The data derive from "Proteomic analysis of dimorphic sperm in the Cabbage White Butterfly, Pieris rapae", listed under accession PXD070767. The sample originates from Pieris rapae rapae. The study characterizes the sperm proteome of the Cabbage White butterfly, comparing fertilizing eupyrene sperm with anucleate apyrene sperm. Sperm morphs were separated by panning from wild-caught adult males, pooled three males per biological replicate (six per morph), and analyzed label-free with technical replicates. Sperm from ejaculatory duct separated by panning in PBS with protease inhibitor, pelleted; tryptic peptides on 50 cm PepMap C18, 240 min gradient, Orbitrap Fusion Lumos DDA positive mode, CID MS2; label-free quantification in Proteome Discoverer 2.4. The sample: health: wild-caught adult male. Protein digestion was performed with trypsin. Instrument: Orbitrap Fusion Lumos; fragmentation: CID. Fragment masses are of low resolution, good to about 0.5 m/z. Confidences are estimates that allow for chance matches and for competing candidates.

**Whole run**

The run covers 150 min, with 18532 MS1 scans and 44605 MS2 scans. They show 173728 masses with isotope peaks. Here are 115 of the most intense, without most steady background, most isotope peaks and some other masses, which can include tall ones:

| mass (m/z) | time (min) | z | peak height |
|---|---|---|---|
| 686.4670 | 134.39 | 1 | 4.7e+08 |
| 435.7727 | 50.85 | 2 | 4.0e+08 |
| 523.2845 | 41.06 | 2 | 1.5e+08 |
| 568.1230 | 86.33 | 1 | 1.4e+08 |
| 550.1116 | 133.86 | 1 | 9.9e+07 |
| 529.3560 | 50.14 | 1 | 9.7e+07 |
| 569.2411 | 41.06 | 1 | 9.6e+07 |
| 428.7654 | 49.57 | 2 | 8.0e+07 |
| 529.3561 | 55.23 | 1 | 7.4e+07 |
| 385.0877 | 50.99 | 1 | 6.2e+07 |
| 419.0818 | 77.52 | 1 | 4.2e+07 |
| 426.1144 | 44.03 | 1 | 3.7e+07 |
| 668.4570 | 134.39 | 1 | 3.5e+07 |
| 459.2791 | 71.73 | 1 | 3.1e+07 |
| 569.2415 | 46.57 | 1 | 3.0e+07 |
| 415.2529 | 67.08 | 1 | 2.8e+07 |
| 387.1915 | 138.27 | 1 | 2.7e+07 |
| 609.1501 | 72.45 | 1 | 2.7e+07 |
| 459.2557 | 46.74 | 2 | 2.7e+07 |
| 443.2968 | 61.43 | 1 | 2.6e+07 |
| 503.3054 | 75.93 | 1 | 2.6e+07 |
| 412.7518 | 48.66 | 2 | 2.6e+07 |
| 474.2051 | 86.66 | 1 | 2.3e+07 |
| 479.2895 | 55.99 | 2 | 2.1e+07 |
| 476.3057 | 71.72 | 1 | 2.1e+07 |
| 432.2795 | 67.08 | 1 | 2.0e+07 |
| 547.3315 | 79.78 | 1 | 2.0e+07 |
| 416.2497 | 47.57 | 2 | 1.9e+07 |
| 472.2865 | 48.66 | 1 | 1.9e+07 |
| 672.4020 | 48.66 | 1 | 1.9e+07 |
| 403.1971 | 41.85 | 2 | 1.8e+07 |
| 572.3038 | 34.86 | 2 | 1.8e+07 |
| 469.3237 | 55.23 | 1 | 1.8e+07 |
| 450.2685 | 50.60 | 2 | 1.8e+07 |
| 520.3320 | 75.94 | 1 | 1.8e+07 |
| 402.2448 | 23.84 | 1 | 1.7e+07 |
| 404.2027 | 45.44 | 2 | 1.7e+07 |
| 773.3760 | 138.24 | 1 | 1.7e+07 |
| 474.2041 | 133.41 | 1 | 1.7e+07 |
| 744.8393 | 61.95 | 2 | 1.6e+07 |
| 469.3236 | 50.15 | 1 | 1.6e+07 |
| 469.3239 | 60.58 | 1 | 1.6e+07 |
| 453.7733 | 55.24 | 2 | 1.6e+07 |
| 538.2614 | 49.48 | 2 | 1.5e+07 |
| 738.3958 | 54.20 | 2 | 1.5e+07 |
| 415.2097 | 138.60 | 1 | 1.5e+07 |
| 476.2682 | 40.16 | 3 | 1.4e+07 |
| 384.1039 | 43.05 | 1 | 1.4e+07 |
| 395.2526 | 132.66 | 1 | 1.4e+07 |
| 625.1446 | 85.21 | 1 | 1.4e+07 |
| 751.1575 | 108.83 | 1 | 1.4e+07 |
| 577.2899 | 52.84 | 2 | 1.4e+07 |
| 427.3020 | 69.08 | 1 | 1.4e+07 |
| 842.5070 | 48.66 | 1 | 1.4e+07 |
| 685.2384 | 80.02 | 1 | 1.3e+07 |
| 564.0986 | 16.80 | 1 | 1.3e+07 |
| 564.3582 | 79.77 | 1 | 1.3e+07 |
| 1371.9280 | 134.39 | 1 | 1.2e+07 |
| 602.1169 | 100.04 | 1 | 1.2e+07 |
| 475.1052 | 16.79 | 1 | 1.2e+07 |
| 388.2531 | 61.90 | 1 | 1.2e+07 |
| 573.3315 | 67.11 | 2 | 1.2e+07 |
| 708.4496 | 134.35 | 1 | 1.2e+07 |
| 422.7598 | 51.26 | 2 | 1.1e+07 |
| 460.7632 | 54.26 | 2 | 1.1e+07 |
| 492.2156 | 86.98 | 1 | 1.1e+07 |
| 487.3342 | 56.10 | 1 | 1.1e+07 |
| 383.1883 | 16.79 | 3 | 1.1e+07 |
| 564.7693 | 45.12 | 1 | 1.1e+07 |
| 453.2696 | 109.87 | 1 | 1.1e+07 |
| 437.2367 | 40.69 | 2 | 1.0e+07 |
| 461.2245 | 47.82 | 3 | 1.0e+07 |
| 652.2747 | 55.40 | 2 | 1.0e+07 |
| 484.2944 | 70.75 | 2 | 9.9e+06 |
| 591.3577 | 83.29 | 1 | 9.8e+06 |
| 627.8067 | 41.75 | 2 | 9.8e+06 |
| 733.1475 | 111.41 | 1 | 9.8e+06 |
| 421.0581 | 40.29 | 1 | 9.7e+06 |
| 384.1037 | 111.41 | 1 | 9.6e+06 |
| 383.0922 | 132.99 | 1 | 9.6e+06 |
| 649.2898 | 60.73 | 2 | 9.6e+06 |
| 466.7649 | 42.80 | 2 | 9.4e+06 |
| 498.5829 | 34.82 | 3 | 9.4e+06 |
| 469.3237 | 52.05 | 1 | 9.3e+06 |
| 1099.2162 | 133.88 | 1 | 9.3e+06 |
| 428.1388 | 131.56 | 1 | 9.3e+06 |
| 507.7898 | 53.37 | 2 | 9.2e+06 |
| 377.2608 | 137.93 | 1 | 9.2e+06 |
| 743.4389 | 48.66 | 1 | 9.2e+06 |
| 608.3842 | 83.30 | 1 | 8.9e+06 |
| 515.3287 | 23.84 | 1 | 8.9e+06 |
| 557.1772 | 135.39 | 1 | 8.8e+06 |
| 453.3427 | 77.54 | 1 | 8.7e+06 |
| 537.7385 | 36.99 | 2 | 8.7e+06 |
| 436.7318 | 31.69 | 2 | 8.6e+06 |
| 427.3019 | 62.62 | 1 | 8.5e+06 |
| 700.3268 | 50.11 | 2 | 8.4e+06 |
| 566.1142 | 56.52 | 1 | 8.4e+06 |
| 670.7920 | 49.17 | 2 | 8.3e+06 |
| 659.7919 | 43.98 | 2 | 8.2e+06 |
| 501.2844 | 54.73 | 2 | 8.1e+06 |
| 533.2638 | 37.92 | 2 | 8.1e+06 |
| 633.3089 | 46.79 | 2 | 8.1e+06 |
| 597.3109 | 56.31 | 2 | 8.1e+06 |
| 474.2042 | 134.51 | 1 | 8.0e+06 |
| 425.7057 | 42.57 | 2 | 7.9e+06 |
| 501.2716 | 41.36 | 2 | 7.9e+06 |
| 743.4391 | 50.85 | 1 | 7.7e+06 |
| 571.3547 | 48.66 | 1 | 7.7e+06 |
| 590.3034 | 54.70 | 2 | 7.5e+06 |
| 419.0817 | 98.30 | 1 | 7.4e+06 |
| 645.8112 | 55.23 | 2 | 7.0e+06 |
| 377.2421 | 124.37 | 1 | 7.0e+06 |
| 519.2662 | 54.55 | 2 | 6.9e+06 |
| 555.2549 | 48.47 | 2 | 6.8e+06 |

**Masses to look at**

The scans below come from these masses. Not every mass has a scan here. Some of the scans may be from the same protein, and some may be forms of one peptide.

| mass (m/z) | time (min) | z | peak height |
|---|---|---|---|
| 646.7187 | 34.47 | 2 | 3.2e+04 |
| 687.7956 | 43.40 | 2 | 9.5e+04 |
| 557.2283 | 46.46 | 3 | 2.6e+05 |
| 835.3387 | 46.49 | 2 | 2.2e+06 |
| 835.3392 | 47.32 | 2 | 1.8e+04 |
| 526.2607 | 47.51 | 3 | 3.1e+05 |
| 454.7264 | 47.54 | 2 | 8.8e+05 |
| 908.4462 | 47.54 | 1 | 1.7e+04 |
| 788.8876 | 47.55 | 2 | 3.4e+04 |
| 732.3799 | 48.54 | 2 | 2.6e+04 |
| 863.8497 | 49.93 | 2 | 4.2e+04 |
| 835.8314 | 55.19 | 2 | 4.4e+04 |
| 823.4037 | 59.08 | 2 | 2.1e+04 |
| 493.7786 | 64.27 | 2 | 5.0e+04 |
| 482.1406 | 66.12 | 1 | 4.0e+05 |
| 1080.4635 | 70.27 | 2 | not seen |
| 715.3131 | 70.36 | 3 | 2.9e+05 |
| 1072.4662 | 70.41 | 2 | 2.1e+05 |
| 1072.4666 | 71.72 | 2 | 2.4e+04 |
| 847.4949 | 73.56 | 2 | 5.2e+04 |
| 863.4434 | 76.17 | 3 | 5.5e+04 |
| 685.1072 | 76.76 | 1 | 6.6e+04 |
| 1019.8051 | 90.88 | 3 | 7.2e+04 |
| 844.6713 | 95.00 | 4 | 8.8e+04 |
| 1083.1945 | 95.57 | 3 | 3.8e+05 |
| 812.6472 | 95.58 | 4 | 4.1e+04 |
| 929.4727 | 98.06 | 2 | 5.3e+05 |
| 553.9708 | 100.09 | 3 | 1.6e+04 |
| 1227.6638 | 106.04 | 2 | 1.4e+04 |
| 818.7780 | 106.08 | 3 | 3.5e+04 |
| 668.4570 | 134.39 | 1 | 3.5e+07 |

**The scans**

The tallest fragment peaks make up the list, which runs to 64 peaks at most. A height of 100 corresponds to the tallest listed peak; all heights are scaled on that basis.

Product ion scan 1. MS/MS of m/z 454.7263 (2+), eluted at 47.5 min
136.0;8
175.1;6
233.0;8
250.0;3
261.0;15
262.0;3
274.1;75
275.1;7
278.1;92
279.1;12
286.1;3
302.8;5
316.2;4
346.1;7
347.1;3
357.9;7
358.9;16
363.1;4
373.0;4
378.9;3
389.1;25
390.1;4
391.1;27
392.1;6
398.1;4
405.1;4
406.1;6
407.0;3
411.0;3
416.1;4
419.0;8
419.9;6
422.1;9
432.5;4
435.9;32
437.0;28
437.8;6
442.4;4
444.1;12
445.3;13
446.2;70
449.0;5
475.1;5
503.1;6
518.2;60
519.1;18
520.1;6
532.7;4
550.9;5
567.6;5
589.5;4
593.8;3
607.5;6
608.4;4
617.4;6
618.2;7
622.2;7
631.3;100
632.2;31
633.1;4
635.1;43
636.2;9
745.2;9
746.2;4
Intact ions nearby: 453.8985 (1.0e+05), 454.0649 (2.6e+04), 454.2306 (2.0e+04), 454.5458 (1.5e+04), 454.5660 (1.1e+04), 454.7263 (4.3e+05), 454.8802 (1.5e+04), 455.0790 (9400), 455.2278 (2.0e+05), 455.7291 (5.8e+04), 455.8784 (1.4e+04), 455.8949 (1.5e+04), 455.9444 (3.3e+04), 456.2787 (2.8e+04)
Suggested sequence: YNIEDVR
Match confidence: secure, 99%
From: Metalloendopeptidase (PIBRA_LOCUS9471, A0A9P0TTJ7, Pieris brassicae)
Interpreted peaks: {"175.1": "y1", "274.1": "y2", "389.1": "y3", "518.2": "y4", "631.3": "y5", "745.2": "y6", "278.1": "b2", "391.1": "b3", "635.1": "b5", "261.0": "b2-NH3", "503.1": "b4-NH3", "618.2": "b5-NH3", "250.0": "a2", "363.1": "a3", "390.1": "y3 iso1", "392.1": "b3 iso1", "519.1": "y4 iso1", "632.2": "y5 iso1", "636.2": "b5 iso1", "746.2": "y6 iso1"}

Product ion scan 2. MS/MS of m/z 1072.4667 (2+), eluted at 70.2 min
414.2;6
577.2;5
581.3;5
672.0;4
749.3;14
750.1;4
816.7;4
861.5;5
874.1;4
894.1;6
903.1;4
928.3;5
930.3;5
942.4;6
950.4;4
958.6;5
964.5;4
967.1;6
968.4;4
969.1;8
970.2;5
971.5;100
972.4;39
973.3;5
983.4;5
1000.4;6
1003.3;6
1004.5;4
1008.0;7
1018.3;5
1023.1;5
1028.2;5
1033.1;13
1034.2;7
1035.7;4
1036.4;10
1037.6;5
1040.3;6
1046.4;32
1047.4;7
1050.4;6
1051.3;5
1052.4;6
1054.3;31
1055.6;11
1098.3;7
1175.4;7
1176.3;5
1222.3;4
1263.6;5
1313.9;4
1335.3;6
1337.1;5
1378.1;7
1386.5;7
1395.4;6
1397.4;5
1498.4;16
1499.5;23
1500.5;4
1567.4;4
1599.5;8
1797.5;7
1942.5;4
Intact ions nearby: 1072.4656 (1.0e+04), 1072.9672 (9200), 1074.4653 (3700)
Suggested sequence: AMPSC[Carbamidomethyl]VYC[Carbamidomethyl]EPTVTALC[Carbamidomethyl]ER
Match confidence: probable, 90%
From: Pacifastin domain-containing protein (PIBRA_LOCUS6390, A0A9P0TDK2, Pieris brassicae)
Interpreted peaks: {"577.2": "y4", "749.3": "y6", "1046.4": "y9", "1175.4": "y10", "1498.4": "y12", "971.5": "y16 2+", "969.1": "b8", "1098.3": "b9", "1395.4": "b12", "750.1": "y6 iso1", "970.2": "b8 iso1", "1047.4": "y9 iso1", "1176.3": "y10 iso1"}

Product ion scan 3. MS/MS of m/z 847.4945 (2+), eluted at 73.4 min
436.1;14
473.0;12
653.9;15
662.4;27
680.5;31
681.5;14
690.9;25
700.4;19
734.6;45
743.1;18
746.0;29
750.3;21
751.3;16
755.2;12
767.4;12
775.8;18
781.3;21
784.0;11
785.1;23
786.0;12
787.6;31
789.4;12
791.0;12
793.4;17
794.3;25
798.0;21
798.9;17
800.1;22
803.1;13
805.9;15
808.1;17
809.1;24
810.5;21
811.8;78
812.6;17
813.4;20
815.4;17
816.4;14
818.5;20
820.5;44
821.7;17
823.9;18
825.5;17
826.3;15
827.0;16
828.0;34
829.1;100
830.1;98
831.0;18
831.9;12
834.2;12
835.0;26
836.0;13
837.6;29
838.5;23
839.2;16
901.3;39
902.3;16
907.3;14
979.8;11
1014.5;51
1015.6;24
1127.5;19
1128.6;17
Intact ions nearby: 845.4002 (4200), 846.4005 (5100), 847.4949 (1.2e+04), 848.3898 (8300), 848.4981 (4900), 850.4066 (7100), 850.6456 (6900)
Suggested sequence: ILSGPVLINSPNAALSK
Match confidence: secure, 99%
From: Glutamine synthetase (PMACD_LOCUS765, A0A821LK71, Pieris macdunnoughi)
Interpreted peaks: {"700.4": "y7", "787.6": "y8", "901.3": "y9", "1014.5": "y10", "1127.5": "y11", "734.6": "y15 2+", "680.5": "b7", "662.4": "b7-H2O or y13 2+", "681.5": "b7 iso1", "902.3": "y9 iso1", "1015.6": "y10 iso1"}

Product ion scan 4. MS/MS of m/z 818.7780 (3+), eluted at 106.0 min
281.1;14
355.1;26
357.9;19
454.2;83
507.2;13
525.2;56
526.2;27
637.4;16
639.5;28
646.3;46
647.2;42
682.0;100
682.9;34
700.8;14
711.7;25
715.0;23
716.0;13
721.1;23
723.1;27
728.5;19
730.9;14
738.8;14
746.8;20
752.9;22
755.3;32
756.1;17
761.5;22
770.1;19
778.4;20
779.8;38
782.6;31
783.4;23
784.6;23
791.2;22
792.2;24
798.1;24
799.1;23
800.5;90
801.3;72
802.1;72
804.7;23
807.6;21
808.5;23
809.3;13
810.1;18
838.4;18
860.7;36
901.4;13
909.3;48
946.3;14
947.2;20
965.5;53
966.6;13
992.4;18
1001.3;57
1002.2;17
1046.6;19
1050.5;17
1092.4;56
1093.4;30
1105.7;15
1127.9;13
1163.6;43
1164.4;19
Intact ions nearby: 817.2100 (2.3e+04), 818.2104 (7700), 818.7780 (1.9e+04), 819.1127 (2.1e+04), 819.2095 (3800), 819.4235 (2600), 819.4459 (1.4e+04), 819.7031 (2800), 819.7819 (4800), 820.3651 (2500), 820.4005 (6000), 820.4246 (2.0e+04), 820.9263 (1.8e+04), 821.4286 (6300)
Suggested sequence: SLYLSGNPLFAPDLQEALAPLPK
Match confidence: secure, 99%
From: LRRCT domain-containing protein (PIBRA_LOCUS1740, A0A9P0T1F8, Pieris brassicae)
Interpreted peaks: {"454.2": "y4", "525.2": "y5", "838.4": "y8", "646.3": "y12 2+", "682.0": "y13 2+", "755.3": "y14 2+", "860.7": "y16 2+", "946.3": "y18 2+", "1127.9": "y21 2+", "1092.4": "b10", "1163.6": "b11", "909.3": "b17 2+", "965.5": "b18 2+", "1001.3": "b19 2+", "507.2": "y5-H2O", "526.2": "y5 iso1", "1093.4": "b10 iso1", "1164.4": "b11 iso1"}

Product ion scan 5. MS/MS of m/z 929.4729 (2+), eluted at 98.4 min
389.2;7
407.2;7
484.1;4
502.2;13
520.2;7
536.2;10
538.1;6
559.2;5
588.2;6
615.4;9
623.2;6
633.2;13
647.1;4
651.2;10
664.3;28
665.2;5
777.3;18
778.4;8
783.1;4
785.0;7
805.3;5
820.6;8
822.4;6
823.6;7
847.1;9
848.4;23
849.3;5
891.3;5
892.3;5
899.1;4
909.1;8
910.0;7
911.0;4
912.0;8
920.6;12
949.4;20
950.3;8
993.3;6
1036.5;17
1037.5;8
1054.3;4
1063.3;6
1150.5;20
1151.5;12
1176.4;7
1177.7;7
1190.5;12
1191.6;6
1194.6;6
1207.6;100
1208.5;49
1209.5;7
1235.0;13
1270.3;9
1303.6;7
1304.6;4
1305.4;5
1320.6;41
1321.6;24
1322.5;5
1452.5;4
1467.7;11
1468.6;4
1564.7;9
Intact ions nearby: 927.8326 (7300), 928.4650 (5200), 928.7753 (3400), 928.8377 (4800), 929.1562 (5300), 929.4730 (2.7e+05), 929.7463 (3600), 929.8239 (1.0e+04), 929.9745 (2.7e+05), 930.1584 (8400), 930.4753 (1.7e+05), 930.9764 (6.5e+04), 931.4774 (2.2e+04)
Suggested sequence: MSATFIGNSTAIQELFK
Match confidence: favoured, 80%
Also possible: M[Oxidation]AATFIGNSTAIQELFK (outside chance, 5%)
From: Tubulin beta chain (PIBRA_LOCUS9091, A0A9P0TPY5, Pieris brassicae), if the peptide is right
Interpreted peaks (best match): {"407.2": "y3", "536.2": "y4", "664.3": "y5", "777.3": "y6", "848.4": "y7", "949.4": "y8", "1036.5": "y9", "1150.5": "y10", "1207.6": "y11", "1320.6": "y12", "1467.7": "y13", "785.0": "y14 2+", "820.6": "y15 2+", "538.1": "b5", "651.2": "b6", "822.4": "b8", "1194.6": "b12", "1322.5": "b13", "1564.7": "b15", "389.2": "y3-H2O", "1190.5": "y11-NH3", "1303.6": "y12-NH3", "520.2": "b5-H2O", "633.2": "b6-H2O", "805.3": "b8-NH3", "891.3": "b9-H2O", "993.3": "b10-NH3", "1063.3": "b11-H2O", "1176.4": "b12-H2O", "1305.4": "b13-NH3", "623.2": "a6", "920.6": "precursor-H2O 2+", "665.2": "y5 iso1", "778.4": "y6 iso1", "849.3": "y7 iso1", "950.3": "y8 iso1", "1037.5": "y9 iso1", "1151.5": "y10 iso1", "1191.6": "y11-NH3 iso1", "1208.5": "y11 iso1", "1321.6": "y12 iso1", "1468.6": "y13 iso1"}

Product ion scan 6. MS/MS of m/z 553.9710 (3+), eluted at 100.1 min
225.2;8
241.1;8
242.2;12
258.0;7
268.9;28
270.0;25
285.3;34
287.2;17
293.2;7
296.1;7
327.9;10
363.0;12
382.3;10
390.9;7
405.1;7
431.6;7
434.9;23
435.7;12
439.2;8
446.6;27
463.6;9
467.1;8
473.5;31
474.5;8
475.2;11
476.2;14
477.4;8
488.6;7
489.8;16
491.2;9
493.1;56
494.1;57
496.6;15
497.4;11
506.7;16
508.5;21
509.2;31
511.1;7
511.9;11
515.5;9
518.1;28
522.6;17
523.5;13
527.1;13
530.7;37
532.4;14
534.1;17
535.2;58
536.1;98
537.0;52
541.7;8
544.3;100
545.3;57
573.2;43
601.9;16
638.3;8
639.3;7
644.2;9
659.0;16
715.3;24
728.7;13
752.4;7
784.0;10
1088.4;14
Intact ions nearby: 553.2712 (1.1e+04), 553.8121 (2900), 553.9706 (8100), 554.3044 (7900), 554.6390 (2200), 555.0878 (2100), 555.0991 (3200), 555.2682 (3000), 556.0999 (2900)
Suggested sequence: [Carbamidomethyl]-LHFFIPGFAPLTSR
Match confidence: uncertain, 55%
From: Tubulin beta chain (PIBRA_LOCUS9091, A0A9P0TPY5, Pieris brassicae), if the peptide is right
Interpreted peaks: {"363.0": "y3", "476.2": "y4", "573.2": "y5", "287.2": "y5 2+", "644.2": "y6", "473.5": "y9 2+", "715.3": "b5", "509.2": "b8 2+", "544.3": "b9 2+", "535.2": "b9-H2O 2+"}

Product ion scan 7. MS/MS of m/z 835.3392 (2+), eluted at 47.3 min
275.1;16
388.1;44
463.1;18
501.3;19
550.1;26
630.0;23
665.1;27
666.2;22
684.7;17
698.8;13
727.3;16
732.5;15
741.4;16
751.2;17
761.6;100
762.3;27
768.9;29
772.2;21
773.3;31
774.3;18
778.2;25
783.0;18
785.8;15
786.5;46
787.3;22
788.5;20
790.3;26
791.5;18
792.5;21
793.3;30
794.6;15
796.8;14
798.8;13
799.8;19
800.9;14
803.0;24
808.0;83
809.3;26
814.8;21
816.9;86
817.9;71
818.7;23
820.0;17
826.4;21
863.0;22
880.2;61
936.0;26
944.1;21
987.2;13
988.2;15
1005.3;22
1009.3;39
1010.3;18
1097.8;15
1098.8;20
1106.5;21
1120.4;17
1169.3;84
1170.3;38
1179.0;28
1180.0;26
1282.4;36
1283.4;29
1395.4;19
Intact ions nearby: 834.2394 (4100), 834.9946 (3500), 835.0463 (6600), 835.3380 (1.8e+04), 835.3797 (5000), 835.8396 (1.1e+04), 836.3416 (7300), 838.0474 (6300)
Suggested sequence: NC[Carbamidomethyl]LLC[Carbamidomethyl]ESQDSGAC[Carbamidomethyl]R
Match confidence: secure, 99%
From: Pacifastin domain-containing protein (PIBRA_LOCUS6390, A0A9P0TDK2, Pieris brassicae)
Interpreted peaks: {"463.1": "y4", "550.1": "y5", "665.1": "y6", "793.3": "y7", "880.2": "y8", "1009.3": "y9", "1169.3": "y10", "1282.4": "y11", "1395.4": "y12", "778.2": "y13 2+", "275.1": "b2", "790.3": "b6", "1005.3": "b8", "1120.4": "b9", "772.2": "b6-H2O", "773.3": "b6-NH3", "988.2": "b8-NH3", "388.1": "b3 or y3-H2O", "826.4": "precursor-H2O 2+", "774.3": "b6-NH3 iso1", "1010.3": "y9 iso1", "1170.3": "y10 iso1", "1283.4": "y11 iso1"}

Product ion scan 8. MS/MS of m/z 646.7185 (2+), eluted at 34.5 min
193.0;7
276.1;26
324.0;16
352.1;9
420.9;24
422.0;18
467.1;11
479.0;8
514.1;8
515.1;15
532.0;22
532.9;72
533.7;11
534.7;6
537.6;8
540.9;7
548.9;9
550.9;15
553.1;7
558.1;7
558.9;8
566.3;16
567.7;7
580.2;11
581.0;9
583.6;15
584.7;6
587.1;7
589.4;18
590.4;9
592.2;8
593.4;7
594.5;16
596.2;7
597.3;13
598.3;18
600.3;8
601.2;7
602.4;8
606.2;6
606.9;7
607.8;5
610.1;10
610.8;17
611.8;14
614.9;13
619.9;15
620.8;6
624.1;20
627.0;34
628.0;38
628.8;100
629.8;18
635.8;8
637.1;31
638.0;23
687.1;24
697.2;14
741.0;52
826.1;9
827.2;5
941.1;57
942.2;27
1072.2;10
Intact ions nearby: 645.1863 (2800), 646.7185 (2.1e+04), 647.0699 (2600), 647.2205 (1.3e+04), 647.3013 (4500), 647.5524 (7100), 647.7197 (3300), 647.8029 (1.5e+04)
Suggested sequence: [Carbamidomethyl]-YMDEC[Carbamidomethyl]DSC[Carbamidomethyl]R
Match confidence: uncertain, 40%
From: Pacifastin domain-containing protein (PIBRA_LOCUS6390, A0A9P0TDK2, Pieris brassicae), if the peptide is right
Interpreted peaks: {"697.2": "y5", "826.1": "y6", "941.1": "y7", "1072.2": "y8", "352.1": "b2", "467.1": "b3", "596.2": "b4", "193.0": "a1", "324.0": "a2", "827.2": "y6 iso1", "942.2": "y7 iso1"}

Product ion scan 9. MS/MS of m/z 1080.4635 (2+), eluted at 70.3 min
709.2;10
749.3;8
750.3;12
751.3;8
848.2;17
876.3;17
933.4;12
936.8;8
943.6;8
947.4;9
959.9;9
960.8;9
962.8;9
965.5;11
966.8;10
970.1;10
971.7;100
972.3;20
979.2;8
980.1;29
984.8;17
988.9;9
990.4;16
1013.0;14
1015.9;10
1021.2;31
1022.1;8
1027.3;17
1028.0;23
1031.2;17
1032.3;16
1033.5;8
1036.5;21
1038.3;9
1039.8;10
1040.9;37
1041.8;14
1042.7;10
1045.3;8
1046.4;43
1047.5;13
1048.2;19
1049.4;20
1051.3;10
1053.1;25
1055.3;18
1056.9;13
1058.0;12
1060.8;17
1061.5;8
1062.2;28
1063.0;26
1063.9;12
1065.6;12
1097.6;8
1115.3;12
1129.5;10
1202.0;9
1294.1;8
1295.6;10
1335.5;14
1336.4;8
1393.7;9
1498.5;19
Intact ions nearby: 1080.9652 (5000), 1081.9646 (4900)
Compared with scan 2, the neutral mass is about 15.99 Da heavier. The peaks in common include that scan's y6, y9, y12 and y16 2+.
Suggested sequence: AM[Oxidation]PSC[Carbamidomethyl]VYC[Carbamidomethyl]EPTVTALC[Carbamidomethyl]ER
Match confidence: probable, 90%
From: Pacifastin domain-containing protein (PIBRA_LOCUS6390, A0A9P0TDK2, Pieris brassicae)
Interpreted peaks: {"749.3": "y6", "848.2": "y7", "1046.4": "y9", "1335.5": "y11", "1498.5": "y12", "971.7": "y16 2+", "1047.5": "y9 iso1", "1336.4": "y11 iso1"}

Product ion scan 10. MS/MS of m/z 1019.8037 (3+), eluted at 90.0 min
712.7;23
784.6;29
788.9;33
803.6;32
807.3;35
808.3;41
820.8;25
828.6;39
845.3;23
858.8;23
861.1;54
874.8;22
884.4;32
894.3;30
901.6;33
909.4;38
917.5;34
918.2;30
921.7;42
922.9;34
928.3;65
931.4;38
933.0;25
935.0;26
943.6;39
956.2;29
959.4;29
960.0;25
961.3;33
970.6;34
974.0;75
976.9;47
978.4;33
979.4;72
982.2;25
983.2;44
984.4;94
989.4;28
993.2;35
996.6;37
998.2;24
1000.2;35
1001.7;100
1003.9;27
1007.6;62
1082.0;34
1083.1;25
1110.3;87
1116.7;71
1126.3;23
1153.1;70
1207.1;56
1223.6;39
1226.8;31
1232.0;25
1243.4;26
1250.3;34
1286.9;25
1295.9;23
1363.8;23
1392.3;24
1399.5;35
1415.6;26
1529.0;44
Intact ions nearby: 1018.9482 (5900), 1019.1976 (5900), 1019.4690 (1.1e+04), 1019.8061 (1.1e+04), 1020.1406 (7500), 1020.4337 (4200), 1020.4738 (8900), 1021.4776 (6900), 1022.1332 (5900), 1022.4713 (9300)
Suggested sequence: LEEISDEDQFHDYLVLDTSPDYVTGR via the M+1 peak
Match confidence: probable, 90%
From: a variant or close relative of Metalloendopeptidase (PIBRA_LOCUS9471, A0A9P0TTJ7, Pieris brassicae)
Interpreted peaks: {"807.3": "y7", "894.3": "y8", "1110.3": "y10", "1223.6": "y11", "1243.4": "y21 2+", "1286.9": "y22 2+", "931.4": "b8", "917.5": "b15 2+", "974.0": "b16 2+", "1082.0": "b18 2+", "1232.0": "b21 2+", "858.8": "b14-H2O 2+"}

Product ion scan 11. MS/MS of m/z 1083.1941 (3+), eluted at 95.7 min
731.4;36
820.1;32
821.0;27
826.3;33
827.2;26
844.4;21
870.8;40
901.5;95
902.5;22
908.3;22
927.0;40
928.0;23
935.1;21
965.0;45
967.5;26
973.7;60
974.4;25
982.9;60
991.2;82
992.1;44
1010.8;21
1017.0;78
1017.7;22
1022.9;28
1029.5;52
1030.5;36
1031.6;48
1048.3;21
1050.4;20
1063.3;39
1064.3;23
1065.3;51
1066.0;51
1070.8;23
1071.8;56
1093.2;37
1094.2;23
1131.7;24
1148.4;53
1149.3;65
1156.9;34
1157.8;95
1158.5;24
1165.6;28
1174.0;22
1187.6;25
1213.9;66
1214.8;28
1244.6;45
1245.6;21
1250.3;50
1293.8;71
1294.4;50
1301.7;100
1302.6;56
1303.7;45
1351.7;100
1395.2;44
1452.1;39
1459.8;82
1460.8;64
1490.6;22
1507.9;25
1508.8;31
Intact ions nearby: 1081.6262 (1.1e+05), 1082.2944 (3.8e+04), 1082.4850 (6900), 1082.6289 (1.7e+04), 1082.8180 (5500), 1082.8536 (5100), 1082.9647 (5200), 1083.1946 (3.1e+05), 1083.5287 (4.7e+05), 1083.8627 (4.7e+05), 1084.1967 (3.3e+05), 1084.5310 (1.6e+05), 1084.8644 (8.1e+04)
Suggested sequence: EAEGC[Carbamidomethyl]DC[Carbamidomethyl]LQGFQLTHSLGGGTGAGLGTLLISK
Match confidence: secure, 99%
From: Tubulin beta chain (PIBRA_LOCUS9091, A0A9P0TPY5, Pieris brassicae)
Interpreted peaks: {"731.4": "y7", "844.4": "y8", "901.5": "y9", "1029.5": "y11", "1187.6": "y13", "1244.6": "y14", "1301.7": "y15", "820.1": "y18 2+", "870.8": "y19 2+", "927.0": "y20 2+", "991.2": "y21 2+", "1093.2": "y23 2+", "1156.9": "y24 2+", "1213.9": "y25 2+", "1293.8": "y26 2+", "1459.8": "y29 2+", "935.1": "b8", "1063.3": "b9", "974.4": "b17 2+", "1174.0": "b23 2+", "1507.9": "b30 2+", "1490.6": "b13-H2O", "908.3": "b16-H2O 2+", "1050.4": "b20-H2O 2+", "902.5": "y9 iso1", "1030.5": "y11 iso1", "1064.3": "b9 iso1", "1245.6": "y14 iso1", "1302.6": "y15 iso1"}

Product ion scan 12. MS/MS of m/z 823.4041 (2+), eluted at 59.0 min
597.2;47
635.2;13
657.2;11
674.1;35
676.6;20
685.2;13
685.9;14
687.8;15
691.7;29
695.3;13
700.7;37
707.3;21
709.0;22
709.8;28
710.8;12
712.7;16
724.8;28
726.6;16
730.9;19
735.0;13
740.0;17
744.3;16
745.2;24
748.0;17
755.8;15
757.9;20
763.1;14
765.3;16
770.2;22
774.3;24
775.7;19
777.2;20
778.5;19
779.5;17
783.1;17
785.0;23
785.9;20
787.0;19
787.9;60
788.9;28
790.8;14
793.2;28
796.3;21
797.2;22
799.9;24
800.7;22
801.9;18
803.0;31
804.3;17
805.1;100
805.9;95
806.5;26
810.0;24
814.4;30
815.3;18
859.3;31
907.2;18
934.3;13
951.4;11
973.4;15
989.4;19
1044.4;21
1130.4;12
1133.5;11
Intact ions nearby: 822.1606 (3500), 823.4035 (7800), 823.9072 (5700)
Suggested sequence: EVADTSALNAQLEER
Match confidence: uncertain, 45%
Also possible: EVADTSALNAQIEER (uncertain, 45%)
From: Coiled-coil domain-containing protein 40 (PMACD_LOCUS13225, A0A821WDV9, Pieris macdunnoughi)
Interpreted peaks (best match): {"745.2": "y6", "859.3": "y7", "1130.4": "y10", "657.2": "y5-NH3", "674.1": "b7 or y5", "814.4": "precursor-H2O 2+"}

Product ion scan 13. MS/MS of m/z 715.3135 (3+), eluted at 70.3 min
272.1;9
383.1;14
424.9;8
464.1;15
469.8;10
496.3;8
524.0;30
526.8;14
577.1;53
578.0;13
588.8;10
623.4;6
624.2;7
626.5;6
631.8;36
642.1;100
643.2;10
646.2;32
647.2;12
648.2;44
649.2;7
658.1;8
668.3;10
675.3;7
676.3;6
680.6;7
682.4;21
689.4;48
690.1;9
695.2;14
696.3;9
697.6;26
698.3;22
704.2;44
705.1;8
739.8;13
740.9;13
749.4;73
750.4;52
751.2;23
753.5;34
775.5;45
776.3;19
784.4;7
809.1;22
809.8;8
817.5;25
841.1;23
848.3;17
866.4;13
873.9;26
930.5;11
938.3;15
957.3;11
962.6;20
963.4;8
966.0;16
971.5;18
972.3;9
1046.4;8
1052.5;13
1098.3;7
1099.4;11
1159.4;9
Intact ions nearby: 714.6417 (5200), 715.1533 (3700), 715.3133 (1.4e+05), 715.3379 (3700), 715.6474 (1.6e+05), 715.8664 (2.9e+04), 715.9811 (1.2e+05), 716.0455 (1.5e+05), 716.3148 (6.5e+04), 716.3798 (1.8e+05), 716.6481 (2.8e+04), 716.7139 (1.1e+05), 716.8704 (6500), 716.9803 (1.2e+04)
Same neutral mass as scan 2, at another charge and at about the same time. Recurring here: that scan's b9, y4, y6, y9 and y16 2+.
Suggested sequence: AMPSC[Carbamidomethyl]VYC[Carbamidomethyl]EPTVTALC[Carbamidomethyl]ER
Match confidence: secure, 99%
From: Pacifastin domain-containing protein (PIBRA_LOCUS6390, A0A9P0TDK2, Pieris brassicae)
Interpreted peaks: {"464.1": "y3", "577.1": "y4", "648.2": "y5", "749.4": "y6", "848.3": "y7", "424.9": "y7 2+", "1046.4": "y9", "524.0": "y9 2+", "668.3": "y11 2+", "971.5": "y16 2+", "646.2": "b6", "809.1": "b7", "1098.3": "b9", "698.3": "b12 2+", "784.4": "b14 2+", "841.1": "b15 2+", "689.4": "b12-H2O 2+", "739.8": "b13-H2O 2+", "775.5": "b14-H2O 2+", "272.1": "a3", "578.0": "y4 iso1", "647.2": "b6 iso1", "649.2": "y5 iso1"}

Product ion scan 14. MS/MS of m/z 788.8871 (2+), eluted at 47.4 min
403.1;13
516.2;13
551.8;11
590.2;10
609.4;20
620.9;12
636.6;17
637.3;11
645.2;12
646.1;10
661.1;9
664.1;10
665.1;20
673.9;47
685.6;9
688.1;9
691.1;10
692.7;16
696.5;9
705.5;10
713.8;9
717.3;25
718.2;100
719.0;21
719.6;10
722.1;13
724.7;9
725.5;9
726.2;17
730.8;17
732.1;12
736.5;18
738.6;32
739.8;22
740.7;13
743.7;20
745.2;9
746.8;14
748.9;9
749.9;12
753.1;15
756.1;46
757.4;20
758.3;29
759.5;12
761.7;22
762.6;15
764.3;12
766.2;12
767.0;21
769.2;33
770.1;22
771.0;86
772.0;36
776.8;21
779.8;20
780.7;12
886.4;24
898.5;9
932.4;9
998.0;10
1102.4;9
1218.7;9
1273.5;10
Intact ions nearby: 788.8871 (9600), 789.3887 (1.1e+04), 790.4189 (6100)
Suggested sequence: TEEDSEKIEIVER
Match confidence: secure, 99%
From: Metalloendopeptidase (PIBRA_LOCUS9471, A0A9P0TTJ7, Pieris brassicae)
Interpreted peaks: {"403.1": "y3", "516.2": "y4", "645.2": "y5", "758.3": "y6", "886.4": "y7", "1102.4": "y9", "551.8": "y9 2+", "609.4": "y10 2+", "673.9": "y11 2+", "738.6": "y12 2+", "691.1": "b6", "932.4": "b8", "1273.5": "b11", "779.8": "precursor-H2O 2+", "759.5": "y6 iso1"}

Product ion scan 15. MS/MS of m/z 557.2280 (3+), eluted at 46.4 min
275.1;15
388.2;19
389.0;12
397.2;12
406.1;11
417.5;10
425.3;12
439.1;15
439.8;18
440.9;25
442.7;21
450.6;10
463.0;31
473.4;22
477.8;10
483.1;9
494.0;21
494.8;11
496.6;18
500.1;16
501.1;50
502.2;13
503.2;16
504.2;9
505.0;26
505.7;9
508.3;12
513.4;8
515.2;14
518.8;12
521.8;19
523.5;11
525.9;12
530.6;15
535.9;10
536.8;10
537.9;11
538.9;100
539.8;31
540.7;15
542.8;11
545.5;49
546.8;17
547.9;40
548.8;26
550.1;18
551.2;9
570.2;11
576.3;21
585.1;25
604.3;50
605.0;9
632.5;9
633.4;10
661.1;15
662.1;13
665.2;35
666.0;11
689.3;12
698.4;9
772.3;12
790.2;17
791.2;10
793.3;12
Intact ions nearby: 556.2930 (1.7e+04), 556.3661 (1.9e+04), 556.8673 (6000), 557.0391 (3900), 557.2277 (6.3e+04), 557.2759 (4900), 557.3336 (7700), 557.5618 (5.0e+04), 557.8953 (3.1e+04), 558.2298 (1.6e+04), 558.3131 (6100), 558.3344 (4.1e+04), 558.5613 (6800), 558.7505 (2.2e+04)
The same neutral mass as scan 7, at another charge. The peaks in common include scan 7's b6, y4, y5 and y6.
Suggested sequence: NC[Carbamidomethyl]LLC[Carbamidomethyl]ESQDSGAC[Carbamidomethyl]R
Match confidence: secure, 99%
From: Pacifastin domain-containing protein (PIBRA_LOCUS6390, A0A9P0TDK2, Pieris brassicae)
Interpreted peaks: {"406.1": "y3", "463.0": "y4", "550.1": "y5", "665.2": "y6", "397.2": "y7 2+", "585.1": "y10 2+", "698.4": "y12 2+", "501.1": "b4", "661.1": "b5", "790.2": "b6", "439.1": "b7 2+", "503.2": "b8 2+", "604.3": "b10 2+", "483.1": "b4-H2O", "502.2": "b4 iso1", "551.2": "y5 iso1", "666.0": "y6 iso1", "791.2": "b6 iso1"}

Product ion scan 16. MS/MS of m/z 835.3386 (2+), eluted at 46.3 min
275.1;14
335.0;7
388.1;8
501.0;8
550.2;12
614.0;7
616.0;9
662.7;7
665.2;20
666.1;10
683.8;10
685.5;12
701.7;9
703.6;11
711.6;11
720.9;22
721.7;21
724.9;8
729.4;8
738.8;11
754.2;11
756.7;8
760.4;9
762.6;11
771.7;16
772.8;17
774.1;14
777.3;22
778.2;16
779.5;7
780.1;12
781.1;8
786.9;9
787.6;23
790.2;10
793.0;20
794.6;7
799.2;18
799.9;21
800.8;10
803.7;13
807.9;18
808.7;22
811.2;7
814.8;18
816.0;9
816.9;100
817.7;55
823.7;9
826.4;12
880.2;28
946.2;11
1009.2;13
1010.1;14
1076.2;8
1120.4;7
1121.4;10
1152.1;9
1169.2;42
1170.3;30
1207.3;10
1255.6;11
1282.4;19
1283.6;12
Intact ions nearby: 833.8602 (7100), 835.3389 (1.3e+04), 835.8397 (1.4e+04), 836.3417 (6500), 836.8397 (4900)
Same neutral mass as scan 15, at another charge and at about the same time. Shared peaks include scan 15's b4, b6, y5 and y6.
Suggested sequence: NC[Carbamidomethyl]LLC[Carbamidomethyl]ESQDSGAC[Carbamidomethyl]R
Match confidence: secure, 99%
From: Pacifastin domain-containing protein (PIBRA_LOCUS6390, A0A9P0TDK2, Pieris brassicae)
Interpreted peaks: {"335.0": "y2", "550.2": "y5", "665.2": "y6", "793.0": "y7", "880.2": "y8", "1009.2": "y9", "1169.2": "y10", "1282.4": "y11", "275.1": "b2", "501.0": "b4", "790.2": "b6", "1120.4": "b9", "1207.3": "b10", "826.4": "precursor-H2O 2+", "666.1": "y6 iso1", "1170.3": "y10 iso1"}

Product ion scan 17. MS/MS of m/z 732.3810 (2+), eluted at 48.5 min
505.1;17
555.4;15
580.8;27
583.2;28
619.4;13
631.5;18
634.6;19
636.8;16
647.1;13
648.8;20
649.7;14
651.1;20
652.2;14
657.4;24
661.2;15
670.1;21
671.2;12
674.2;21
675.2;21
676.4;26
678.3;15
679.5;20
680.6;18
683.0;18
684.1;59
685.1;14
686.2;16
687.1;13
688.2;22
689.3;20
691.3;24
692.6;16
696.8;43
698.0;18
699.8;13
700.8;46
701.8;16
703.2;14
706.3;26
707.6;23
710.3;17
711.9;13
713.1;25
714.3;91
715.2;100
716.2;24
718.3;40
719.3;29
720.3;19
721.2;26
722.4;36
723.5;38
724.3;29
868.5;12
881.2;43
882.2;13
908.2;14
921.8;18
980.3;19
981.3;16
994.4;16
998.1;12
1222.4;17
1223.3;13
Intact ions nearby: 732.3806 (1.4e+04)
Suggested sequence: KIEIVYGPEC[Carbamidomethyl]QK
Match confidence: probable, 90%
From: Metalloendopeptidase (PIBRA_LOCUS9471, A0A9P0TTJ7, Pieris brassicae)
Interpreted peaks: {"661.2": "y5", "718.3": "y6", "881.2": "y7", "980.3": "y8", "1222.4": "y10", "583.2": "b5", "555.4": "a5", "723.5": "precursor-H2O 2+", "882.2": "y7 iso1", "1223.3": "y10 iso1"}

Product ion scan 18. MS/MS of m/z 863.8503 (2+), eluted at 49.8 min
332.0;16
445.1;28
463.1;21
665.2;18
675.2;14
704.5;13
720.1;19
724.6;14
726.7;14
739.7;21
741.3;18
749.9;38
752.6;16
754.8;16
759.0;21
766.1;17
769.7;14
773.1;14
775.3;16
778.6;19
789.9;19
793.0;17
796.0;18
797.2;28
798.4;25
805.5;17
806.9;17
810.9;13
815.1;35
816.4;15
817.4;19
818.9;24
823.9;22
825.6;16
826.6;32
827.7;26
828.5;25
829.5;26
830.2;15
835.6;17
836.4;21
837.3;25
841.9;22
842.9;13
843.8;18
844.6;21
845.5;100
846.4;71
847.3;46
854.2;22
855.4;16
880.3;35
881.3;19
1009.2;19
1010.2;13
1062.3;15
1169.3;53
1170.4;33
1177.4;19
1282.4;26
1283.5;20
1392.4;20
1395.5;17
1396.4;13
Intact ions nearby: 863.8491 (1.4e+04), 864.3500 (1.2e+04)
Compared with scan 7, the neutral mass is about 57.02 Da heavier. The peaks in common include that scan's y4, y6, y8, y9, y10, y11 and y12. Shifted by that mass: scan 7's b2 to 332.0, b8 to 1062.3, b9 to 1177.4.
Suggested sequence: [Carbamidomethyl]-NC[Carbamidomethyl]LLC[Carbamidomethyl]ESQDSGAC[Carbamidomethyl]R
Match confidence: probable, 90%
From: Pacifastin domain-containing protein (PIBRA_LOCUS6390, A0A9P0TDK2, Pieris brassicae)
Interpreted peaks: {"463.1": "y4", "665.2": "y6", "880.3": "y8", "1009.2": "y9", "1169.3": "y10", "1282.4": "y11", "1395.5": "y12", "332.0": "b2", "445.1": "b3", "1062.3": "b8", "1177.4": "b9", "1392.4": "b12", "775.3": "y7-H2O", "830.2": "b6-NH3", "881.3": "y8 iso1", "1010.2": "y9 iso1", "1170.4": "y10 iso1", "1283.5": "y11 iso1", "1396.4": "y12 iso1"}

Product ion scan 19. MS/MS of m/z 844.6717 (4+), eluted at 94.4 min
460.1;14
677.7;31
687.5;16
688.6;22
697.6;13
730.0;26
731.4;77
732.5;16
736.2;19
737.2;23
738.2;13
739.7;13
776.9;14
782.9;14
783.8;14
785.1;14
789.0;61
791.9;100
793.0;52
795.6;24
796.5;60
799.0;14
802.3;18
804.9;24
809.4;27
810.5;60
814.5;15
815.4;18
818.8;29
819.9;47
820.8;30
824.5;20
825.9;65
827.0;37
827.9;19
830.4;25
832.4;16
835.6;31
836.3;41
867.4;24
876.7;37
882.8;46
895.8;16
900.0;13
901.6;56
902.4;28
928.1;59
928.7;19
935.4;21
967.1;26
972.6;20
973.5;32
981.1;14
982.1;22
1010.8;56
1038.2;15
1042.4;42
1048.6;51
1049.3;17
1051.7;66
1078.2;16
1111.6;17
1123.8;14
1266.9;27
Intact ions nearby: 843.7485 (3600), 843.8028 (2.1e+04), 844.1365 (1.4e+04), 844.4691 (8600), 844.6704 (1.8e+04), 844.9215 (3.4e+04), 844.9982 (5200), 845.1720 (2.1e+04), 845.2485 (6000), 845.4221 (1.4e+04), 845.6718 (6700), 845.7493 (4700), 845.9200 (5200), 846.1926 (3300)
Compared with scan 11, the neutral mass is about 128.10 Da heavier. Recurring here: scan 11's y7, y9 and y18 2+. Moved by the same mass, divided by the ion's charge: scan 11's b17 2+ to 1038.2 (b18 2+ here), y8 to 972.6 (y10 here).
Suggested sequence: KEAEGC[Carbamidomethyl]DC[Carbamidomethyl]LQGFQLTHSLGGGTGAGLGTLLISK
Match confidence: secure, 99%
From: Tubulin beta chain (PIBRA_LOCUS9091, A0A9P0TPY5, Pieris brassicae)
Interpreted peaks: {"460.1": "y4", "731.4": "y7", "901.6": "y9", "972.6": "y10", "819.9": "y18 2+", "818.8": "b14 2+", "1038.2": "b18 2+", "1123.8": "b21 2+", "825.9": "b24 3+", "1266.9": "b25 2+", "882.8": "b26 3+", "1048.6": "b31 3+", "732.5": "y7 iso1", "902.4": "y9 iso1"}

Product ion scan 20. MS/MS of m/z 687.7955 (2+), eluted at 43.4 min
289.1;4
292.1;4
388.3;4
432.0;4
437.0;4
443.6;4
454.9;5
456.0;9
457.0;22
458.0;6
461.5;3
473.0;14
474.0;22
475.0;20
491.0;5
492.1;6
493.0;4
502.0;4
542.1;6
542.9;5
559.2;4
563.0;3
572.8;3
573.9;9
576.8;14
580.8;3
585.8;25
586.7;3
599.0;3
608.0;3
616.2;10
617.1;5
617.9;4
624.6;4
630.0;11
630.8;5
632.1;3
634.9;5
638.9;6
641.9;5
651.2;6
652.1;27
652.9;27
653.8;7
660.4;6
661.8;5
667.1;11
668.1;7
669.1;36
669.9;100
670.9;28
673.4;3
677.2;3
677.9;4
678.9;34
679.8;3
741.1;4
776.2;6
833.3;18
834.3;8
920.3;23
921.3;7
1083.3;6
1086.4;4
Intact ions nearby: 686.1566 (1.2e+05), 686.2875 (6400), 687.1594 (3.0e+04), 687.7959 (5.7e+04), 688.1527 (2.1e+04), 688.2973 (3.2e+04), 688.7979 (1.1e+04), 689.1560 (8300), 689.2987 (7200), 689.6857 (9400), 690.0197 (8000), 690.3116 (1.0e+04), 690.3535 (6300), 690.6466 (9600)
Suggested sequence: GFSYSGC[Carbamidomethyl]GGNVNR
Match confidence: secure, 99%
From: BPTI/Kunitz inhibitor domain-containing protein (PMACD_LOCUS663, A0A821LFA1, Pieris macdunnoughi)
Interpreted peaks: {"289.1": "y2", "388.3": "y3", "559.2": "y5", "616.2": "y6", "776.2": "y7", "833.3": "y8", "920.3": "y9", "1083.3": "y10", "585.8": "y11 2+", "292.1": "b3", "1086.4": "b11", "576.8": "y11-H2O 2+", "437.0": "b4-H2O", "741.1": "b7-H2O", "678.9": "precursor-H2O 2+", "617.1": "y6 iso1", "834.3": "y8 iso1", "921.3": "y9 iso1"}

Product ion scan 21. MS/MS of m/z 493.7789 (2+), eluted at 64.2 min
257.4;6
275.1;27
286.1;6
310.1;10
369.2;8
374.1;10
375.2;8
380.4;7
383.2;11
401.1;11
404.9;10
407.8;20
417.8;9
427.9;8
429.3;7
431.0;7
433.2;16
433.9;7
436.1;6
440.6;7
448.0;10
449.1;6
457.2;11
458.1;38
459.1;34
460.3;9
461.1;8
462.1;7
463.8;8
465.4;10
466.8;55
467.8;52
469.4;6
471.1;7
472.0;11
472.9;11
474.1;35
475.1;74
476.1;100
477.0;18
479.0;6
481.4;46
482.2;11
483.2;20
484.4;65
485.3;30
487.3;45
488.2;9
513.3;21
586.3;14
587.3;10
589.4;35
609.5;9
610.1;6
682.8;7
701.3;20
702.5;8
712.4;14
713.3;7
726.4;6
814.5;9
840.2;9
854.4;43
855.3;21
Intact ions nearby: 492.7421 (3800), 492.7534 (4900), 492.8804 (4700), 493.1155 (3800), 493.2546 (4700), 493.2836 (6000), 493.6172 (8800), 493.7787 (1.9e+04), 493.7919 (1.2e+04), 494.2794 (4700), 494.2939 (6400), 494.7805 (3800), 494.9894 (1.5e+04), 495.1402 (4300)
Suggested sequence: GDLDVLVGAK
Match confidence: secure, 99%
From: LRRCT domain-containing protein (PIBRA_LOCUS1740, A0A9P0T1F8, Pieris brassicae)
Interpreted peaks: {"275.1": "y3", "374.1": "y4", "487.3": "y5", "586.3": "y6", "701.3": "y7", "814.5": "y8", "407.8": "y8 2+", "465.4": "y9 2+", "286.1": "b3", "401.1": "b4", "712.4": "b7", "383.2": "b4-H2O", "484.4": "precursor-H2O 2+", "488.2": "y5 iso1", "702.5": "y7 iso1", "713.3": "b7 iso1"}

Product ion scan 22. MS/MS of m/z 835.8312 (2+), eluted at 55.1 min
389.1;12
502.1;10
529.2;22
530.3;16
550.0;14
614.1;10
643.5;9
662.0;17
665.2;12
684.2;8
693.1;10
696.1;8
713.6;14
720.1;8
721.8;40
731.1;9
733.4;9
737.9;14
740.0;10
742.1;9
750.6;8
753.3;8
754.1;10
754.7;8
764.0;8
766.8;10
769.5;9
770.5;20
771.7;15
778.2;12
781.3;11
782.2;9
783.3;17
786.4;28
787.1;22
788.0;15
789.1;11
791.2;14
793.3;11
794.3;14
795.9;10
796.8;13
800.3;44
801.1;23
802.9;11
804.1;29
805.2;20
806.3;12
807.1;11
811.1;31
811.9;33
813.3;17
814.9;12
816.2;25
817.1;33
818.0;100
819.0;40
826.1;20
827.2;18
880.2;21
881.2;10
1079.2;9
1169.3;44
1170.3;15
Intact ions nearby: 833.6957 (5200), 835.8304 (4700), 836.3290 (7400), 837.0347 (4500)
Compared with scan 7, the neutral mass is about 0.98 Da heavier. Shared peaks include scan 7's y5, y6, y7, y8, y10 and y13 2+.
Suggested sequence: N[Deamidated]C[Carbamidomethyl]LLC[Carbamidomethyl]ESQDSGAC[Carbamidomethyl]R
Match confidence: probable, 90%
From: Pacifastin domain-containing protein (PIBRA_LOCUS6390, A0A9P0TDK2, Pieris brassicae)
Interpreted peaks: {"550.0": "y5", "665.2": "y6", "793.3": "y7", "880.2": "y8", "1169.3": "y10", "778.2": "y13 2+", "389.1": "b3", "502.1": "b4", "662.0": "b5", "791.2": "b6", "881.2": "y8 iso1", "1170.3": "y10 iso1"}

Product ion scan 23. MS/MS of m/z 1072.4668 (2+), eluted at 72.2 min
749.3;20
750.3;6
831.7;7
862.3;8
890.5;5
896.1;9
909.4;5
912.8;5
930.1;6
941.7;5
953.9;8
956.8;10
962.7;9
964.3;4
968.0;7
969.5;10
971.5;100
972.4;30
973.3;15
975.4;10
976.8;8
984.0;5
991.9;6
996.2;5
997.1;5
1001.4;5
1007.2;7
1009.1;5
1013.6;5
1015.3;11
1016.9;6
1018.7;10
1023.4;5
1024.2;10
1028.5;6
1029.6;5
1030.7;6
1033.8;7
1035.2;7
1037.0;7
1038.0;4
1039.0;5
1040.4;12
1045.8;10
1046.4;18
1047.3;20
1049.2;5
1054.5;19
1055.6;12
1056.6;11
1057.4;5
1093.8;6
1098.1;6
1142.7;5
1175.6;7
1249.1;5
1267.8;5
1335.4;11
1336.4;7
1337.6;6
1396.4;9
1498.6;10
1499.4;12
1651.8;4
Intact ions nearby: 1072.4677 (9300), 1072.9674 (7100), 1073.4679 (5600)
The same precursor as scan 2, but 2 min later. Recurring here: that scan's b8, y6, y9, y10, y12 and y16 2+.
Suggested sequence: AMPSC[Carbamidomethyl]VYC[Carbamidomethyl]EPTVTALC[Carbamidomethyl]ER
Match confidence: probable, 90%
From: Pacifastin domain-containing protein (PIBRA_LOCUS6390, A0A9P0TDK2, Pieris brassicae)
Interpreted peaks: {"749.3": "y6", "1046.4": "y9", "1175.6": "y10", "1335.4": "y11", "1498.6": "y12", "971.5": "y16 2+", "1037.0": "y17 2+", "969.5": "b8", "750.3": "y6 iso1", "1336.4": "y11 iso1"}

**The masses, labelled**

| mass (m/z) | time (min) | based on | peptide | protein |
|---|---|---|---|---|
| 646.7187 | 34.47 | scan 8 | [Carbamidomethyl]-YMDEC[Carbamidomethyl]DSC[Carbamidomethyl]R (only a guess) | Pacifastin domain-containing protein (A0A9P0TDK2), if the peptide is right |
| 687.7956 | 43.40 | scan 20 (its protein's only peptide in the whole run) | GFSYSGC[Carbamidomethyl]GGNVNR | BPTI/Kunitz inhibitor domain-containing protein (A0A821LFA1) (rests on one peptide) |
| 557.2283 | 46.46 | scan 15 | NC[Carbamidomethyl]LLC[Carbamidomethyl]ESQDSGAC[Carbamidomethyl]R | Pacifastin domain-containing protein (A0A9P0TDK2) |
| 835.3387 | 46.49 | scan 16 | NC[Carbamidomethyl]LLC[Carbamidomethyl]ESQDSGAC[Carbamidomethyl]R | Pacifastin domain-containing protein (A0A9P0TDK2) |
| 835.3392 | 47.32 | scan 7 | NC[Carbamidomethyl]LLC[Carbamidomethyl]ESQDSGAC[Carbamidomethyl]R | Pacifastin domain-containing protein (A0A9P0TDK2) |
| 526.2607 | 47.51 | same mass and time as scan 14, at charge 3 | TEEDSEKIEIVER | Metalloendopeptidase (A0A9P0TTJ7) |
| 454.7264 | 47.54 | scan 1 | YNIEDVR | Metalloendopeptidase (A0A9P0TTJ7) |
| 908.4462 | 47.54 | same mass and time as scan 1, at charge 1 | YNIEDVR | Metalloendopeptidase (A0A9P0TTJ7) |
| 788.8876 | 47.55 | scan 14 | TEEDSEKIEIVER | Metalloendopeptidase (A0A9P0TTJ7) |
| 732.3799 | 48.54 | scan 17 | KIEIVYGPEC[Carbamidomethyl]QK | Metalloendopeptidase (A0A9P0TTJ7) |
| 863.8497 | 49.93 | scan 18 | [Carbamidomethyl]-NC[Carbamidomethyl]LLC[Carbamidomethyl]ESQDSGAC[Carbamidomethyl]R | Pacifastin domain-containing protein (A0A9P0TDK2) |
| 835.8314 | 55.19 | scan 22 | N[Deamidated]C[Carbamidomethyl]LLC[Carbamidomethyl]ESQDSGAC[Carbamidomethyl]R | Pacifastin domain-containing protein (A0A9P0TDK2) |
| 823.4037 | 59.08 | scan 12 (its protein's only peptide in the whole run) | EVADTSALNAQLEER (I or L uncertain) | Coiled-coil domain-containing protein 40 (A0A821WDV9) (rests on one peptide) |
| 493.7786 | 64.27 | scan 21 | GDLDVLVGAK | LRRCT domain-containing protein (A0A9P0T1F8) |
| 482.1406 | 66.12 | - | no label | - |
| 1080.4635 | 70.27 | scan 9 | AM[Oxidation]PSC[Carbamidomethyl]VYC[Carbamidomethyl]EPTVTALC[Carbamidomethyl]ER | Pacifastin domain-containing protein (A0A9P0TDK2) |
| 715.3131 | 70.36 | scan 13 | AMPSC[Carbamidomethyl]VYC[Carbamidomethyl]EPTVTALC[Carbamidomethyl]ER | Pacifastin domain-containing protein (A0A9P0TDK2) |
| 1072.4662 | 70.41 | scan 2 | AMPSC[Carbamidomethyl]VYC[Carbamidomethyl]EPTVTALC[Carbamidomethyl]ER | Pacifastin domain-containing protein (A0A9P0TDK2) |
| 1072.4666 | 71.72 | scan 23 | AMPSC[Carbamidomethyl]VYC[Carbamidomethyl]EPTVTALC[Carbamidomethyl]ER | Pacifastin domain-containing protein (A0A9P0TDK2) |
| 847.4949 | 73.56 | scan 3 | ILSGPVLINSPNAALSK | Glutamine synthetase (A0A821LK71) |
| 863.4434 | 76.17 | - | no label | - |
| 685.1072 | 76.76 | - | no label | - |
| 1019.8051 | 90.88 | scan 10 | LEEISDEDQFHDYLVLDTSPDYVTGR via the M+1 peak | a variant or close relative of Metalloendopeptidase (A0A9P0TTJ7) |
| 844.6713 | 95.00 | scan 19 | KEAEGC[Carbamidomethyl]DC[Carbamidomethyl]LQGFQLTHSLGGGTGAGLGTLLISK | Tubulin beta chain (A0A9P0TPY5) |
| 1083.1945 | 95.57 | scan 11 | EAEGC[Carbamidomethyl]DC[Carbamidomethyl]LQGFQLTHSLGGGTGAGLGTLLISK | Tubulin beta chain (A0A9P0TPY5) |
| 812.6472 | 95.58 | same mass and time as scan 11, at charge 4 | EAEGC[Carbamidomethyl]DC[Carbamidomethyl]LQGFQLTHSLGGGTGAGLGTLLISK | Tubulin beta chain (A0A9P0TPY5) |
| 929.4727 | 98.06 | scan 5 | MSATFIGNSTAIQELFK (uncertain) | Tubulin beta chain (A0A9P0TPY5), if the peptide is right |
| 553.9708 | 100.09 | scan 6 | [Carbamidomethyl]-LHFFIPGFAPLTSR (uncertain) | Tubulin beta chain (A0A9P0TPY5), if the peptide is right |
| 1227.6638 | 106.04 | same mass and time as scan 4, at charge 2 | SLYLSGNPLFAPDLQEALAPLPK | LRRCT domain-containing protein (A0A9P0T1F8) |
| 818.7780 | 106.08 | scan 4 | SLYLSGNPLFAPDLQEALAPLPK | LRRCT domain-containing protein (A0A9P0T1F8) |
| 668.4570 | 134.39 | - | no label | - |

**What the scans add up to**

- Scans 1, 10, 14 and 17: 4 peptides of Metalloendopeptidase (PIBRA_LOCUS9471, A0A9P0TTJ7, Pieris brassicae) or of its close relatives.
- Scans 2, 7, 9, 13, 15, 16, 18, 22 and 23: 2 peptides of Pacifastin domain-containing protein (PIBRA_LOCUS6390, A0A9P0TDK2, Pieris brassicae). These scans cover residues 89-120 of its 183 residues. Scan 8 may belong here too.
- Scans 4 and 21: 2 peptides of LRRCT domain-containing protein (PIBRA_LOCUS1740, A0A9P0T1F8, Pieris brassicae). These scans cover residues 330-352 and 604-613 of its 743 residues.
- Scans 11 and 19: 2 peptides of Tubulin beta chain (PIBRA_LOCUS9091, A0A9P0TPY5, Pieris brassicae). These scans cover residues 122-154 of its 447 residues. Scans 5 and 6 may belong here too.